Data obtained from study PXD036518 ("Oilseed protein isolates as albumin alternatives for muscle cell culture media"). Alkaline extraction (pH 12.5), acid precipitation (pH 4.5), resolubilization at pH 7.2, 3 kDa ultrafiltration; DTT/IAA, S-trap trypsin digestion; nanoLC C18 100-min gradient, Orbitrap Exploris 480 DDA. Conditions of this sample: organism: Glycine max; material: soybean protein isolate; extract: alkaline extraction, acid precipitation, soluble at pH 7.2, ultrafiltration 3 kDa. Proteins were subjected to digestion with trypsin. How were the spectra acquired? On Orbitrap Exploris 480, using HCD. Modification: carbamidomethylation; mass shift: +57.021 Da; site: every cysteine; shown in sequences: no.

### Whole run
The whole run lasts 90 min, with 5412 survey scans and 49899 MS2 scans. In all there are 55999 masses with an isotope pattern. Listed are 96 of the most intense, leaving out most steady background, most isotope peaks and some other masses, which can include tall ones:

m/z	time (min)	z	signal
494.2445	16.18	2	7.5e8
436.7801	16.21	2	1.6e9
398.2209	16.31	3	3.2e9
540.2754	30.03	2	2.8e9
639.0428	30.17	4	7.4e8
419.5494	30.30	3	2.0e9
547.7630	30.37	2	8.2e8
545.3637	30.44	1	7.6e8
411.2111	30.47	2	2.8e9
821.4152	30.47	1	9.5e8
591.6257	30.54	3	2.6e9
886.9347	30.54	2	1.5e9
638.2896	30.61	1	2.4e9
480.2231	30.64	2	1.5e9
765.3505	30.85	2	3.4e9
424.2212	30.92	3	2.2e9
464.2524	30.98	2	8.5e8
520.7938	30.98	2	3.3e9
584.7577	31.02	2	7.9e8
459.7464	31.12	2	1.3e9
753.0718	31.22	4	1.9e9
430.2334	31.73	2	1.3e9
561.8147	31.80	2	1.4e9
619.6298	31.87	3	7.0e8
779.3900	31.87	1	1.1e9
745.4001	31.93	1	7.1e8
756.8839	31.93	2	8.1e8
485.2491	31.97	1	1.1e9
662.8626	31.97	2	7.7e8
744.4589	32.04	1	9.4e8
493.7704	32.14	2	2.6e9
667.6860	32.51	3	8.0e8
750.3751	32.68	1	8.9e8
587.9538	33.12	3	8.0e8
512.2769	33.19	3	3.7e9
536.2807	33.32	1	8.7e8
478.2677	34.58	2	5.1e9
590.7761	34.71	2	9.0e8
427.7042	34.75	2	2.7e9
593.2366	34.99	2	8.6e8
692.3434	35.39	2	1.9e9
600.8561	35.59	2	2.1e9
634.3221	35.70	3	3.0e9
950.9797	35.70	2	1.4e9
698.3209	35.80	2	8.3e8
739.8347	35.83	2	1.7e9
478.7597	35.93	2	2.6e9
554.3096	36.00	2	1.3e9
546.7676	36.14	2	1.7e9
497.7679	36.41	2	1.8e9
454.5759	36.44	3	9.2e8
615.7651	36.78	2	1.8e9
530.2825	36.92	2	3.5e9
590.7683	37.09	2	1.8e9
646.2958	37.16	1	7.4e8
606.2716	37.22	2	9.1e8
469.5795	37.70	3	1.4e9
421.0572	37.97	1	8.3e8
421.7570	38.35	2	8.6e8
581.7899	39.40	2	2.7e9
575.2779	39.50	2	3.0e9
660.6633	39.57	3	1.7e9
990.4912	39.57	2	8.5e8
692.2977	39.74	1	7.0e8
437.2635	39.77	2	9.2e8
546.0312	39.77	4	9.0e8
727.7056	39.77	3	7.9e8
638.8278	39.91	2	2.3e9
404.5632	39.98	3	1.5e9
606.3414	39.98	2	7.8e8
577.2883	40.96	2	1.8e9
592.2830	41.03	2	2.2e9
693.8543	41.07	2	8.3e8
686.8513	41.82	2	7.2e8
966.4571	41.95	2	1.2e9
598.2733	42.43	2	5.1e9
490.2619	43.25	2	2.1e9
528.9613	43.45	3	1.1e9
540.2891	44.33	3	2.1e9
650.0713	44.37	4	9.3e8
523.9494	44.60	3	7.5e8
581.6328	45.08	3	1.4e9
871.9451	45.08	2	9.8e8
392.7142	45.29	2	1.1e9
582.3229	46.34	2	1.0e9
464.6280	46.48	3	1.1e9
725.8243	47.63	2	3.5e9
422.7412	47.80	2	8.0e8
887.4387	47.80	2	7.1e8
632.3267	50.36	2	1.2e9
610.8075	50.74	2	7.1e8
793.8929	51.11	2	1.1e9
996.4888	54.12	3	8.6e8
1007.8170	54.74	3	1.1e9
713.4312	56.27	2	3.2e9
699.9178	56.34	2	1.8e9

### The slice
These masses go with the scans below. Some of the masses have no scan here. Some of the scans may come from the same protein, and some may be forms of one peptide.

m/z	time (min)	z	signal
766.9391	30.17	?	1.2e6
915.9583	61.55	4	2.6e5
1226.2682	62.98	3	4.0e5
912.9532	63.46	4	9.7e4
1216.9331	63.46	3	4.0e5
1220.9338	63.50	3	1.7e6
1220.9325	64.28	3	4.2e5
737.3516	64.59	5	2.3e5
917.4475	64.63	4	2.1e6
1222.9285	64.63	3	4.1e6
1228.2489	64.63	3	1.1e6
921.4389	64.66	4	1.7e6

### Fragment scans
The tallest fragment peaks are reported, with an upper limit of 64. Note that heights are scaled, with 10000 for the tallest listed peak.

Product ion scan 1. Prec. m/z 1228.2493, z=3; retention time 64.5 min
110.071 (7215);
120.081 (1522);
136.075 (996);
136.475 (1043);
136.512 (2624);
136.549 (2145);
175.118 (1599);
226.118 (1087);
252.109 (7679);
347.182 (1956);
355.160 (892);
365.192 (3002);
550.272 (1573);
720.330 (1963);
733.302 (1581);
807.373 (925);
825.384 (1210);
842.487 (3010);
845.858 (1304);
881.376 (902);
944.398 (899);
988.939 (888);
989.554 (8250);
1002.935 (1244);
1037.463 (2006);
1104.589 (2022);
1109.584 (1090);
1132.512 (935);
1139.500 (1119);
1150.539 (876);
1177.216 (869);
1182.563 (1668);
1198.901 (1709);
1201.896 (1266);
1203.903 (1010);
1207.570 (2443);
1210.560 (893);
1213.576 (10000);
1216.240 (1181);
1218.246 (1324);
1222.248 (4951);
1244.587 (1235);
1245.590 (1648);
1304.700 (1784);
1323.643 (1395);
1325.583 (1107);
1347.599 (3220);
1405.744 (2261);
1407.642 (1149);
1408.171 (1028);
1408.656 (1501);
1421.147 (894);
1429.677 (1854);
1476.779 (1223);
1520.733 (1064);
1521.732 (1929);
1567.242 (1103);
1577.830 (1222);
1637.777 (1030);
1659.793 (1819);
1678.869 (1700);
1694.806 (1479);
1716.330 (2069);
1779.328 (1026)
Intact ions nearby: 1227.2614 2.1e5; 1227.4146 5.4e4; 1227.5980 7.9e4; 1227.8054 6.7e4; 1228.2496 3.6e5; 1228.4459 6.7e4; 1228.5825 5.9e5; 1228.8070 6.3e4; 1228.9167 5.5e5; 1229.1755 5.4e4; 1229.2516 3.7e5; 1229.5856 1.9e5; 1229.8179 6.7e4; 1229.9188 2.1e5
Ions assigned: -
ID: unidentified

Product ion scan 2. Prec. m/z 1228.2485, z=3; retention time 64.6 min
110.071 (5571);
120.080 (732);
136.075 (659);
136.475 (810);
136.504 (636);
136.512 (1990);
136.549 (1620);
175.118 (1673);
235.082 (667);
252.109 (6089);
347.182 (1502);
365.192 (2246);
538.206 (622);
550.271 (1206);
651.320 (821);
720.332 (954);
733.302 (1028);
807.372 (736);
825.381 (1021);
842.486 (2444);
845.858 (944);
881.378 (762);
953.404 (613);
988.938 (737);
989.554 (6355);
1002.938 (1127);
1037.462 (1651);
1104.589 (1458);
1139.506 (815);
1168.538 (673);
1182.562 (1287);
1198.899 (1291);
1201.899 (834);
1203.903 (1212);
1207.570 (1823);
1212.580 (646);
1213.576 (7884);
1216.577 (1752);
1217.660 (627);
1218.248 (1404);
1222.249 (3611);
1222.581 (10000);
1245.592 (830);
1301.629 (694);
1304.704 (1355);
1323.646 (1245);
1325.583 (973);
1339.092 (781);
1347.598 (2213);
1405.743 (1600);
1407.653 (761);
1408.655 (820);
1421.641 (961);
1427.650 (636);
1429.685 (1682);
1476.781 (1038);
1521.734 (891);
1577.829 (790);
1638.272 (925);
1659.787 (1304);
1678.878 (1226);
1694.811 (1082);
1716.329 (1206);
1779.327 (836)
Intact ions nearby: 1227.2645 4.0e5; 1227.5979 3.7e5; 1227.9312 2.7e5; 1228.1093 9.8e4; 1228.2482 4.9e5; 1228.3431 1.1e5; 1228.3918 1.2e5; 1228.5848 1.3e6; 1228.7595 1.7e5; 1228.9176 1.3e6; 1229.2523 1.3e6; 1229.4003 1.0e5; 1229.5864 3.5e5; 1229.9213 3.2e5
Ions assigned:
- 110.071: H immonium
- 120.080: F immonium
- 136.075: Y immonium
- 175.118: y1+
- 235.082: b2-NH3+
- 252.109: b2+
- 347.182: b3-H2O+
- 365.192: b3+
- 538.206: b10++
- 550.271: b5+
- 651.320: b6+
- 733.302: b13++
- 807.372: b8-H2O+
- 825.381: b8+
- 842.486: y7+
- 845.858: b15++
- 881.378: b16++
- 953.404: b18++
- 989.554: y8+
- 1002.938: b19++
- 1104.589: y9+
- 1139.506: b22++
- 1182.562: y33+++
- 1217.660: y10+
- 1222.249: precursor-H2O+++
- 1222.581: precursor-NH3+++
- 1304.704: y11+
- 1339.092: b26-NH3++
- 1347.598: b26++
- 1405.743: y12+
- 1429.685: y26++
- 1476.781: y13+
- 1577.829: y14+
- 1659.787: y31++
- 1678.878: y15+
- 1716.329: y32++
ID: HNIGQTSSPDIYNPQAGSVTTATSLDFPALSWLR, carrying a calcium ion in place of two protons (+37.947 Da) at an undetermined site, 90%

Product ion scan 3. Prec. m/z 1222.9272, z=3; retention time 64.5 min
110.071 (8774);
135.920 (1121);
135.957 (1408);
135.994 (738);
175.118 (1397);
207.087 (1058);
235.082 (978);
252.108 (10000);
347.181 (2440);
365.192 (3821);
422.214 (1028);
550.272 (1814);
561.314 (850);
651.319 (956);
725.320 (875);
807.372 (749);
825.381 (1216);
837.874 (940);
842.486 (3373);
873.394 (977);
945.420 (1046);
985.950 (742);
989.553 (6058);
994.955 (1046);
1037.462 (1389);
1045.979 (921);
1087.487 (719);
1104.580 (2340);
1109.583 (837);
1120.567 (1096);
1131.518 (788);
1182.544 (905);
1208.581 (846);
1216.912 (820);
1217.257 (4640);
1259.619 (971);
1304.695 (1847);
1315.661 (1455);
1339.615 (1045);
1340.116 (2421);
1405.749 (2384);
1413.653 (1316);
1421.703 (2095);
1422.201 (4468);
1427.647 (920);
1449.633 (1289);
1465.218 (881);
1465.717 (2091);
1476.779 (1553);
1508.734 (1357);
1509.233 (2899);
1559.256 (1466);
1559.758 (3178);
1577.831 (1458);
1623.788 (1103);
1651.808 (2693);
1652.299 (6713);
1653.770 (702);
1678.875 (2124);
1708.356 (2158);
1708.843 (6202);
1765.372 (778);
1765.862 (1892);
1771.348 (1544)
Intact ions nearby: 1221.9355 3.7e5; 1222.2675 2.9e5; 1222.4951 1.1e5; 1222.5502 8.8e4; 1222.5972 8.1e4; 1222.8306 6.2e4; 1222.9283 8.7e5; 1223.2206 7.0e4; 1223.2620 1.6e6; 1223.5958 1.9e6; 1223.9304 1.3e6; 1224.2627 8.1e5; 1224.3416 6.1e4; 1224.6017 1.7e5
Ions assigned: -
ID: no reliable match

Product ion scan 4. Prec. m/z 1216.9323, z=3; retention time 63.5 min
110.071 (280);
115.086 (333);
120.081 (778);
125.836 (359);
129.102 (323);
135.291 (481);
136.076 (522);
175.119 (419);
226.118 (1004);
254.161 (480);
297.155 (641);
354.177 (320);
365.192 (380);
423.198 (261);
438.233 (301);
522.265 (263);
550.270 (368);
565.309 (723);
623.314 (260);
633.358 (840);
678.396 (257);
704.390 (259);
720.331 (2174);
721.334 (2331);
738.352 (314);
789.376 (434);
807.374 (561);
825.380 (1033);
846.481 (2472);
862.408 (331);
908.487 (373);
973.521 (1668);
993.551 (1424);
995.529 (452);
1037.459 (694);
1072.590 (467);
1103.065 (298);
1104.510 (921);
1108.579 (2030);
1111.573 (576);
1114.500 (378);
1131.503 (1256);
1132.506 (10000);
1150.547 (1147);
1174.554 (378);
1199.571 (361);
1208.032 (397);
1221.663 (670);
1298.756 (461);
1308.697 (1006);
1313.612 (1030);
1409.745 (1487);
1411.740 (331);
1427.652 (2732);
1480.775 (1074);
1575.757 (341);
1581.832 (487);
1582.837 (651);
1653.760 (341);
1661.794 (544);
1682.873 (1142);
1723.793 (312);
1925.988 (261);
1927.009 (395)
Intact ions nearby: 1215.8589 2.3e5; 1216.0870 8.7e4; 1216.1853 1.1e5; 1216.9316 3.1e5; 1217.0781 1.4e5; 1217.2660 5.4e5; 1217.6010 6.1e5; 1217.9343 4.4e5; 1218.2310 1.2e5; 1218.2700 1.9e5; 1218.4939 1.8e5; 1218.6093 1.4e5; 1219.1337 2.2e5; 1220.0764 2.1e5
Compared with scan 2, this peptide measures about 33.95 Da lighter. Recurring here: scan 2's b3+, b5+, b8+ and y1+.
Ions assigned:
- 110.071: H immonium
- 120.081: F immonium
- 136.076: Y immonium
- 175.119: y1+
- 226.118: internal PQ
- 297.155: internal PQA
- 354.177: internal PQAG
- 365.192: b3+
- 550.270: b5+
- 565.309: y4+
- 678.396: y5+
- 721.334: b7-NH3+
- 738.352: b7+
- 807.374: b8-H2O+
- 825.380: b8+
- 846.481: y7+
- 862.408: b16++
- 993.551: y8+
- 1037.459: b10+
- 1103.065: y21-NH3++
- 1108.579: y9+
- 1111.573: y21++
- 1150.547: b11+
- 1221.663: y10+
- 1308.697: y11+
- 1313.612: b12+
- 1409.745: y12+
- 1427.652: b13+
- 1480.775: y13+
- 1581.832: y14+
- 1582.837: y14+ 13C
- 1682.873: y15+
- 1723.793: b16+
- 1925.988: y18+
ID: HNIGQTSSPDIYNPQAGSVTTATSLDFPALSW(+3.99)LR, 85%

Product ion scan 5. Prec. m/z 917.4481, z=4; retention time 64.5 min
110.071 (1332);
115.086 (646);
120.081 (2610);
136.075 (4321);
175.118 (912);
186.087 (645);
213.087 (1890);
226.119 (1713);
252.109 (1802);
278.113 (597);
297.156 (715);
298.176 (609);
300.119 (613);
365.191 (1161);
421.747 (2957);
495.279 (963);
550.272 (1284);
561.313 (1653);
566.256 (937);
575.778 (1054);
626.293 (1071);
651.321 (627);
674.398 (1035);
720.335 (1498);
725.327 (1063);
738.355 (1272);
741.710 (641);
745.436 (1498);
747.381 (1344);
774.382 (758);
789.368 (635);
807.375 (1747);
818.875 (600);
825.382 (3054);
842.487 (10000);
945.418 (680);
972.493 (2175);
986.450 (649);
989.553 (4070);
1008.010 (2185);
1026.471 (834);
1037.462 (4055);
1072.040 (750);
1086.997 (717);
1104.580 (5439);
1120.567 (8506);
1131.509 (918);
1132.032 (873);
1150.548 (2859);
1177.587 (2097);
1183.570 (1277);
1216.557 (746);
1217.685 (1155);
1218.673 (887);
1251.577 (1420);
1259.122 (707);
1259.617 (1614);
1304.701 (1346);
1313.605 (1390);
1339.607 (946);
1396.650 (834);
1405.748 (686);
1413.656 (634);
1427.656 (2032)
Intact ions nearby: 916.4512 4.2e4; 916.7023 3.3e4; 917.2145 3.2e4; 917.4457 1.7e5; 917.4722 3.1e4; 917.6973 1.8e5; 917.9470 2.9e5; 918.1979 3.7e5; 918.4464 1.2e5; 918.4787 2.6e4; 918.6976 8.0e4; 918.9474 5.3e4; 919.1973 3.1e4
Ions assigned: -
ID: no peptide assigned

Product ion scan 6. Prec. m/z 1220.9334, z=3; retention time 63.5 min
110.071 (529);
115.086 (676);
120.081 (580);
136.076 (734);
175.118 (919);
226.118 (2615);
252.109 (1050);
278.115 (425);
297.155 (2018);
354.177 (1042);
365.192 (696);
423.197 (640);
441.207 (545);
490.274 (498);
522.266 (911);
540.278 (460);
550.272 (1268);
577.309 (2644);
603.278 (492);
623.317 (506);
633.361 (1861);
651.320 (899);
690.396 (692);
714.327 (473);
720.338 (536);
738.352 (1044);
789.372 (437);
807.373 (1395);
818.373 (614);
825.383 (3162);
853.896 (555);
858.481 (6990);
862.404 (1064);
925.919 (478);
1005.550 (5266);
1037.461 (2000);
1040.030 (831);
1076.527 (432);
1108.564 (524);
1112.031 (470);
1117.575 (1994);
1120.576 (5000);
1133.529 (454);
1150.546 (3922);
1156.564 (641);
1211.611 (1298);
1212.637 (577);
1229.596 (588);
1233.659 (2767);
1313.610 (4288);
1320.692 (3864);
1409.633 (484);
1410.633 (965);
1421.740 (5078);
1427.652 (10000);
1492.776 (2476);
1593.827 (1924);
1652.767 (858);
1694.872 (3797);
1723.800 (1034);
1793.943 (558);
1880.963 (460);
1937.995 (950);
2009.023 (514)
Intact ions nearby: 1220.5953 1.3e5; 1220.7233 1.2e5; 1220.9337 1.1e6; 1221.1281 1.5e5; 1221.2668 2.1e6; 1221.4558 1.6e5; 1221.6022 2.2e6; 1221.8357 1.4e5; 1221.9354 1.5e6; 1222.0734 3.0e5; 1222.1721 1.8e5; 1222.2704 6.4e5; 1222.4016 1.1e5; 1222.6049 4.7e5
Against scan 4, the neutral mass is about 12.00 Da heavier. The peaks in common include scan 4's b8+, b10+, b11+, b12+, b13+, b16+, b16++ and y1+. Shifted by that mass: that scan's y4+ to 577.309, y5+ to 690.396, y7+ to 858.481, y8+ to 1005.550, y9+ to 1120.576.
Ions assigned:
- 110.071: H immonium
- 120.081: F immonium
- 136.076: Y immonium
- 175.118: y1+
- 226.118: internal PQ
- 252.109: b2+
- 278.115: internal YN
- 297.155: internal PQA
- 354.177: internal PQAG
- 365.192: b3+
- 441.207: internal PQAGS
- 490.274: y3+
- 540.278: internal PQAGSV
- 550.272: b5+
- 577.309: y4+
- 603.278: internal PDIYN
- 651.320: b6+
- 690.396: y5+
- 714.327: b13++
- 720.338: b7-H2O+
- 738.352: b7+
- 807.373: b8-H2O+
- 818.373: b15-NH3++
- 825.383: b8+
- 853.896: b16-NH3++
- 858.481: y7+
- 862.404: b16++
- 925.919: b18-NH3++
- 1005.550: y8+
- 1037.461: b10+
- 1108.564: y21-H2O++
- 1117.575: y21++
- 1120.576: y9+
- 1133.529: b11-NH3+
- 1150.546: b11+
- 1233.659: y10+
- 1313.610: b12+
- 1320.692: y11+
- 1409.633: b13-H2O+
- 1410.633: b13-NH3+
- 1421.740: y12+
- 1427.652: b13+
- 1492.776: y13+
- 1593.827: y14+
- 1652.767: b15+
- 1694.872: y15+
- 1723.800: b16+
- 1793.943: y16+
- 1880.963: y17+
- 1937.995: y18+
- 2009.023: y19+
ID: HNIGQTSSPDIYNPQAGSVTTATSLDFPALSW(+15.99)LR, 75%

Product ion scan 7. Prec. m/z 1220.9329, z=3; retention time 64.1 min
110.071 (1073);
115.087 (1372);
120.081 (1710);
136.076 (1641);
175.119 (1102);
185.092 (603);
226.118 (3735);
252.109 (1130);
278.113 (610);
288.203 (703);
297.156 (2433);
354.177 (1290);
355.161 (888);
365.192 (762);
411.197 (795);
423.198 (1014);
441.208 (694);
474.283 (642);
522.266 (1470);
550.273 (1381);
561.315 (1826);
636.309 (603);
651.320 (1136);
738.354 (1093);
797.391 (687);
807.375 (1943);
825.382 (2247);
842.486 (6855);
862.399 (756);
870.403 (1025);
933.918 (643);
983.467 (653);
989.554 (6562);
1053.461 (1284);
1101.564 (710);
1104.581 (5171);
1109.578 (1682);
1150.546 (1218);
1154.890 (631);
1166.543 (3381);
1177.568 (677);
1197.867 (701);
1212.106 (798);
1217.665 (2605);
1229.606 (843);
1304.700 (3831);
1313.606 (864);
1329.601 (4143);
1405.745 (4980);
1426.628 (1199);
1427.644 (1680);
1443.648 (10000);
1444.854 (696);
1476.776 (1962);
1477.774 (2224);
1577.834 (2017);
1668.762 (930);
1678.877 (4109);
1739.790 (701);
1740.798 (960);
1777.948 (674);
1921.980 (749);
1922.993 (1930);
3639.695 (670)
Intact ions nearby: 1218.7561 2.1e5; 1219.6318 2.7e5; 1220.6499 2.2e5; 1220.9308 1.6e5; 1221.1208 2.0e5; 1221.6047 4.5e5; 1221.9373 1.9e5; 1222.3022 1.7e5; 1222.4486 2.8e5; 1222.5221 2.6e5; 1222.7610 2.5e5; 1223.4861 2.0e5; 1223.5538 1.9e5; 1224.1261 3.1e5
Compared with scan 4, this peptide measures about 12.00 Da heavier. The peaks in common include scan 4's b3+, b5+, b7+, b8+ and y1+.
Ions assigned:
- 110.071: H immonium
- 120.081: F immonium
- 136.076: Y immonium
- 175.119: y1+
- 226.118: internal PQ
- 252.109: b2+
- 278.113: internal YN
- 288.203: y2+
- 297.156: internal PQA
- 354.177: internal PQAG
- 365.192: b3+
- 411.197: internal NPQA
- 441.208: internal PQAGS
- 474.283: y3+
- 550.273: b5+
- 561.315: y4+
- 651.320: b6+
- 738.354: b7+
- 797.391: a8+
- 807.375: b8-H2O+
- 825.382: b8+
- 842.486: y7+
- 870.403: b16++
- 933.918: b18-NH3++
- 989.554: y8+
- 1053.461: b10+
- 1104.581: y9+
- 1109.578: y21++
- 1166.543: b11+
- 1217.665: y10+
- 1304.700: y11+
- 1329.601: b12+
- 1405.745: y12+
- 1426.628: b13-NH3+
- 1427.644: b13-NH3+ 13C
- 1443.648: b13+
- 1476.776: y13+
- 1477.774: y13+ 13C
- 1577.834: y14+
- 1668.762: b15+
- 1678.877: y15+
- 1739.790: b16+
- 1740.798: b16+ 13C
- 1777.948: y16+
ID: HNIGQTSSP(+15.99)DIYNPQAGSVTTATSLDFPALSWLR, 75%

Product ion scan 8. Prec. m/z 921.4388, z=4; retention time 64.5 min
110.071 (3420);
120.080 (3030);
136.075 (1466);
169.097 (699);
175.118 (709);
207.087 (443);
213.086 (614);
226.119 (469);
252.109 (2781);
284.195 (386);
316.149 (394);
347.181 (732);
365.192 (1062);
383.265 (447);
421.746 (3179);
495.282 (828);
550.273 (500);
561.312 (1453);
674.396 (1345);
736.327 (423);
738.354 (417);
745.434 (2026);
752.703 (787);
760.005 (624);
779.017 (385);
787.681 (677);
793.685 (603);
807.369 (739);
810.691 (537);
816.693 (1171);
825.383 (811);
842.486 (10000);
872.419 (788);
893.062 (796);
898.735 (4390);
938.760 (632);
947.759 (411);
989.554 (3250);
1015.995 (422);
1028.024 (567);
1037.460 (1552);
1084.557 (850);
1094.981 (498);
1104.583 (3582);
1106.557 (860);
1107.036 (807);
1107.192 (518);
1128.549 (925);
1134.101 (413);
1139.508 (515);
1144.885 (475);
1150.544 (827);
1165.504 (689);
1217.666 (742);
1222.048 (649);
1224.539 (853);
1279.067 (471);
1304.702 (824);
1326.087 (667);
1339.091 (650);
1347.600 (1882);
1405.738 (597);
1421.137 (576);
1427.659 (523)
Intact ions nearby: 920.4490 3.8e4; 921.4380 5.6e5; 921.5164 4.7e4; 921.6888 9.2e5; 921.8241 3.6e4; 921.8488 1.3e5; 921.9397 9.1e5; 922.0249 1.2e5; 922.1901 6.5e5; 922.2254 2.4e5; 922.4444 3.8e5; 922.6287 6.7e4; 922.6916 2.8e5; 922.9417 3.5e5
Ions assigned: -
ID: unidentified

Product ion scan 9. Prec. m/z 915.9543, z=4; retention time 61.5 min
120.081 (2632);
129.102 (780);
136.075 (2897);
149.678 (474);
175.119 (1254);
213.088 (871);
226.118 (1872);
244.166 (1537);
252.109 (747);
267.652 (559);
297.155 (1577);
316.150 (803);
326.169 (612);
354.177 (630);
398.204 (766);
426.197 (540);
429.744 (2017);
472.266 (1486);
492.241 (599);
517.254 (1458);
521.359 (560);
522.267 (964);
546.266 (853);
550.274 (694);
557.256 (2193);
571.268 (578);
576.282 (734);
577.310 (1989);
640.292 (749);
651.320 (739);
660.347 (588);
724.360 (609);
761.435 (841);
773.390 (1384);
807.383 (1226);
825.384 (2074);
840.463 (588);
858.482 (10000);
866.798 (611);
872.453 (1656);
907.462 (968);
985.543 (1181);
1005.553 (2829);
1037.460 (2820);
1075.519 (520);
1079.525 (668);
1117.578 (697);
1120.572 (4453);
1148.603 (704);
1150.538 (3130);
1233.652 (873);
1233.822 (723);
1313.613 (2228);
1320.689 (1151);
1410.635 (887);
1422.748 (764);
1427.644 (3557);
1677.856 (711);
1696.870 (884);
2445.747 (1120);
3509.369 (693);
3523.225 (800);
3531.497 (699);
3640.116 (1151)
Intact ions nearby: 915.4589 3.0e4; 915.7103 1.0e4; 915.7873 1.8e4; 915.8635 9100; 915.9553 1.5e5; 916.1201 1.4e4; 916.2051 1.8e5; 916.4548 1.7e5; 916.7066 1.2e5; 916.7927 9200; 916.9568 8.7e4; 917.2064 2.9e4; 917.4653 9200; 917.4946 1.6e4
Ions assigned:
- 120.081: F immonium
- 136.075: Y immonium
- 175.119: y1+
- 213.088: internal PD
- 226.118: internal PQ
- 252.109: b2+
- 297.155: internal PQA
- 316.150: internal SLD
- 326.169: b6++
- 354.177: internal PQAG
- 429.744: y7++
- 472.266: y3-H2O+
- 550.274: b5+
- 577.310: y4+
- 651.320: b6+
- 761.435: y6+
- 807.383: b8-H2O+
- 825.384: b8+
- 840.463: y7-H2O+
- 858.482: y7+
- 1005.553: y8+
- 1037.460: b10+
- 1117.578: y21++
- 1120.572: y9+
- 1150.538: b11+
- 1233.652: y10+
- 1313.613: b12+
- 1320.689: y11+
- 1410.635: b13-NH3+
- 1427.644: b13+
- 1677.856: y15-NH3+
ID: HNIGQTSSPDIYNPQAGSVTTATSLDFPALSW(+15.99)LR, 40%

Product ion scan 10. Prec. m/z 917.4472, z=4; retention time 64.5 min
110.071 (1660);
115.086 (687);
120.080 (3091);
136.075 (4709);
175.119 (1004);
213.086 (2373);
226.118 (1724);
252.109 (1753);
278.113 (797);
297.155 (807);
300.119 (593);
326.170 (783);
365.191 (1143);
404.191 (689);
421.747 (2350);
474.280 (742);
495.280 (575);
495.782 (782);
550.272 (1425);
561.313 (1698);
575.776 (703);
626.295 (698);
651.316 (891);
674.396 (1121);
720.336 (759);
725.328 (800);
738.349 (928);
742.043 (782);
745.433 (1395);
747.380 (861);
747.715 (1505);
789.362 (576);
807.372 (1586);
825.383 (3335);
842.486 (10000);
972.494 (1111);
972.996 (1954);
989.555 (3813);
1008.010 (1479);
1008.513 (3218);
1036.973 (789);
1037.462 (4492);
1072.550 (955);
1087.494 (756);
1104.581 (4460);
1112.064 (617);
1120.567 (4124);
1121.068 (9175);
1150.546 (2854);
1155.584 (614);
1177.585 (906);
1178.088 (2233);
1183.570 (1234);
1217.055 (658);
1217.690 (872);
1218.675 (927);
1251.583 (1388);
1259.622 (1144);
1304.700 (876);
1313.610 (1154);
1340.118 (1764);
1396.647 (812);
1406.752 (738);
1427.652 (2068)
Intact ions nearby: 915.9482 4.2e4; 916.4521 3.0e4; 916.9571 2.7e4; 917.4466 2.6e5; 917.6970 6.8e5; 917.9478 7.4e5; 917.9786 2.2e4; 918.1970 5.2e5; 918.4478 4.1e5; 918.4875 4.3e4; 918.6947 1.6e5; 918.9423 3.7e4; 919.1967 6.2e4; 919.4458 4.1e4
Ions assigned: -
ID: none found

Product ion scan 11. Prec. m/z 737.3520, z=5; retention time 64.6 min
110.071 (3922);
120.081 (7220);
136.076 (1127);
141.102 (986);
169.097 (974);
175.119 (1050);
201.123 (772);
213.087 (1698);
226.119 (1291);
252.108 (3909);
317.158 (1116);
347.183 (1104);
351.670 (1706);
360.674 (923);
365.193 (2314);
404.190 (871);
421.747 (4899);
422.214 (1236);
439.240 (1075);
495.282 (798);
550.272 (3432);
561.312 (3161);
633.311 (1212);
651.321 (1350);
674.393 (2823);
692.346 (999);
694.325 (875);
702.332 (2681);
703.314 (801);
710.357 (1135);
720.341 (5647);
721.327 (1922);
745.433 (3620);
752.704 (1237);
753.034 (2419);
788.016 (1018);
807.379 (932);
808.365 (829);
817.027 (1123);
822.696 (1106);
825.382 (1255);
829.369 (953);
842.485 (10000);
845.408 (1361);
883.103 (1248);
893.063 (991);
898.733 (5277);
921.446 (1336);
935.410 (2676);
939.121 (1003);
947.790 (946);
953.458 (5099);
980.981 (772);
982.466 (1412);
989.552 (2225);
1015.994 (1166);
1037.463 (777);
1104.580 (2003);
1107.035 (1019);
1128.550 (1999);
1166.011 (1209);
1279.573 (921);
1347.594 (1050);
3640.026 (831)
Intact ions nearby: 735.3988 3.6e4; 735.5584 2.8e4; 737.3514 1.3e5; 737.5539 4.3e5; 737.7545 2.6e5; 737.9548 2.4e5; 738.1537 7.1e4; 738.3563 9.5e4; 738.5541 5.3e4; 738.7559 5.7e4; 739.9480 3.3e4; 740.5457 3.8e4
Ions assigned:
- 110.071: H immonium
- 120.081: F immonium
- 136.076: Y immonium
- 141.102: internal PA-CO
- 169.097: internal PA
- 175.119: y1+
- 201.123: internal VT
- 213.087: internal PD
- 226.119: internal PQ
- 252.108: b2+
- 317.158: b6-H2O++
- 347.183: b3-H2O+
- 360.674: b7-H2O++
- 365.193: b3+
- 404.190: b8-H2O++
- 421.747: y7++
- 422.214: b4+
- 495.282: y8++
- 550.272: b5+
- 561.312: y4+
- 633.311: b6-H2O+
- 651.321: b6+
- 674.393: y5+
- 720.341: b7-H2O+
- 721.327: b7-NH3+
- 745.433: y6+
- 807.379: b8-H2O+
- 825.382: b8+
- 842.485: y7+
- 989.552: y8+
- 1015.994: y19++
- 1037.463: b10+
- 1128.550: y21++
- 1347.594: b26++
ID: HNIGQTSSPDIYNPQAGSVTTATSLDFPALSWLR + a calcium ion in place of two protons (+37.947 Da) (site open), 40%

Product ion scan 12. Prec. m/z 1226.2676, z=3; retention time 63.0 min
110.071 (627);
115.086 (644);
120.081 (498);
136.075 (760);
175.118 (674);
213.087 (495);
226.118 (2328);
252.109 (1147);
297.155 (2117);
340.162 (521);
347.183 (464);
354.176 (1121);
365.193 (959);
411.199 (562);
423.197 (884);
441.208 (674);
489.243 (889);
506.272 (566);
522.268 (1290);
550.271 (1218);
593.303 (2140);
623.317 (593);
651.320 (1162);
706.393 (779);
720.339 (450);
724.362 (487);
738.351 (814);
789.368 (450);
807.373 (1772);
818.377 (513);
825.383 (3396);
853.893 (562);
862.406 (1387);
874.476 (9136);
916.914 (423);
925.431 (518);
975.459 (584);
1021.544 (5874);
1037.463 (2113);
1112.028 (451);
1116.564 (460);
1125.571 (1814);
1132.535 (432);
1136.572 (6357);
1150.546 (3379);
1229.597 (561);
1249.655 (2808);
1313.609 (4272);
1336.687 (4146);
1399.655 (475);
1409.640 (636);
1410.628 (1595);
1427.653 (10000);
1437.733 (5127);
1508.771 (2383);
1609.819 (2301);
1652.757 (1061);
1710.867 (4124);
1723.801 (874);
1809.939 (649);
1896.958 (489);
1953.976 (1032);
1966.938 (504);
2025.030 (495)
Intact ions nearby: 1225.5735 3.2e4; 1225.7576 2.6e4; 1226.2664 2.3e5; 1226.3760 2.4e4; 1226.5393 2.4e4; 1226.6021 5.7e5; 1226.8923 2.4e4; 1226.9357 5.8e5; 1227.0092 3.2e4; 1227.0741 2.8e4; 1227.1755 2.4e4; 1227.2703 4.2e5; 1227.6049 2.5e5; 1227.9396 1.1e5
Compared with scan 2, the neutral mass is about 5.94 Da lighter. Recurring here: that scan's b2+, b3+, b5+, b6+, b8+ and y1+.
Ions assigned:
- 110.071: H immonium
- 120.081: F immonium
- 136.075: Y immonium
- 175.118: y1+
- 213.087: internal PD
- 226.118: internal PQ
- 252.109: b2+
- 297.155: y4++
- 340.162: internal NPQ
- 347.183: b3-H2O+
- 354.176: internal PQAG
- 365.193: b3+
- 411.199: internal NPQA
- 441.208: internal PQAGS
- 489.243: y3-NH3+
- 506.272: y3+
- 550.271: b5+
- 593.303: y4+
- 651.320: b6+
- 706.393: y5+
- 720.339: b7-H2O+
- 738.351: b7+
- 807.373: b8-H2O+
- 818.377: b15-NH3++
- 825.383: b8+
- 853.893: b16-NH3++
- 862.406: b16++
- 874.476: y7+
- 925.431: b18-H2O++
- 975.459: b19-NH3++
- 1021.544: y8+
- 1037.463: b10+
- 1116.564: y21-H2O++
- 1125.571: y21++
- 1132.535: b11-H2O+
- 1136.572: y9+
- 1150.546: b11+
- 1249.655: y10+
- 1313.609: b12+
- 1336.687: y11+
- 1399.655: a13+
- 1409.640: b13-H2O+
- 1410.628: b13-NH3+
- 1427.653: b13+
- 1437.733: y12+
- 1508.771: y13+
- 1609.819: y14+
- 1652.757: b15+
- 1710.867: y15+
- 1723.801: b16+
- 1809.939: y16+
- 1896.958: y17+
- 1953.976: y18+
- 1966.938: b19+
- 2025.030: y19+
ID: HNIGQTSSPDIYNPQAGSVTTATSLDFPALSW(+31.99)LR, 90%

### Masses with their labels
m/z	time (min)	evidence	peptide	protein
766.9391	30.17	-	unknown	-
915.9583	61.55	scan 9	HNIGQTSSPDIYNPQAGSVTTATSLDFPALSW(+15.99)LR (only a guess)	GY1, if the peptide is right
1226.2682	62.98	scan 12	HNIGQTSSPDIYNPQAGSVTTATSLDFPALSW(+31.99)LR	GY1
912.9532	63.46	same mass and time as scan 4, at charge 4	HNIGQTSSPDIYNPQAGSVTTATSLDFPALSW(+3.99)LR	GY1
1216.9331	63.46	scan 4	HNIGQTSSPDIYNPQAGSVTTATSLDFPALSW(+3.99)LR	GY1
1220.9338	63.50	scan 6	HNIGQTSSPDIYNPQAGSVTTATSLDFPALSW(+15.99)LR (uncertain)	GY1, if the peptide is right
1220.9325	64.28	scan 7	HNIGQTSSP(+15.99)DIYNPQAGSVTTATSLDFPALSWLR (uncertain)	GY1, if the peptide is right
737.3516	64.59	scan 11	HNIGQTSSPDIYNPQAGSVTTATSLDFPALSWLR + a calcium ion in place of two protons (+37.947 Da) (site open) (only a guess)	GY1, if the peptide is right
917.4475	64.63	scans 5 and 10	unknown	-
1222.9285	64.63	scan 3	unknown	-
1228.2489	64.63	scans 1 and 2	HNIGQTSSPDIYNPQAGSVTTATSLDFPALSWLR + a calcium ion in place of two protons (+37.947 Da) (site open)	GY1
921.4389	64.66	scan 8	unknown	-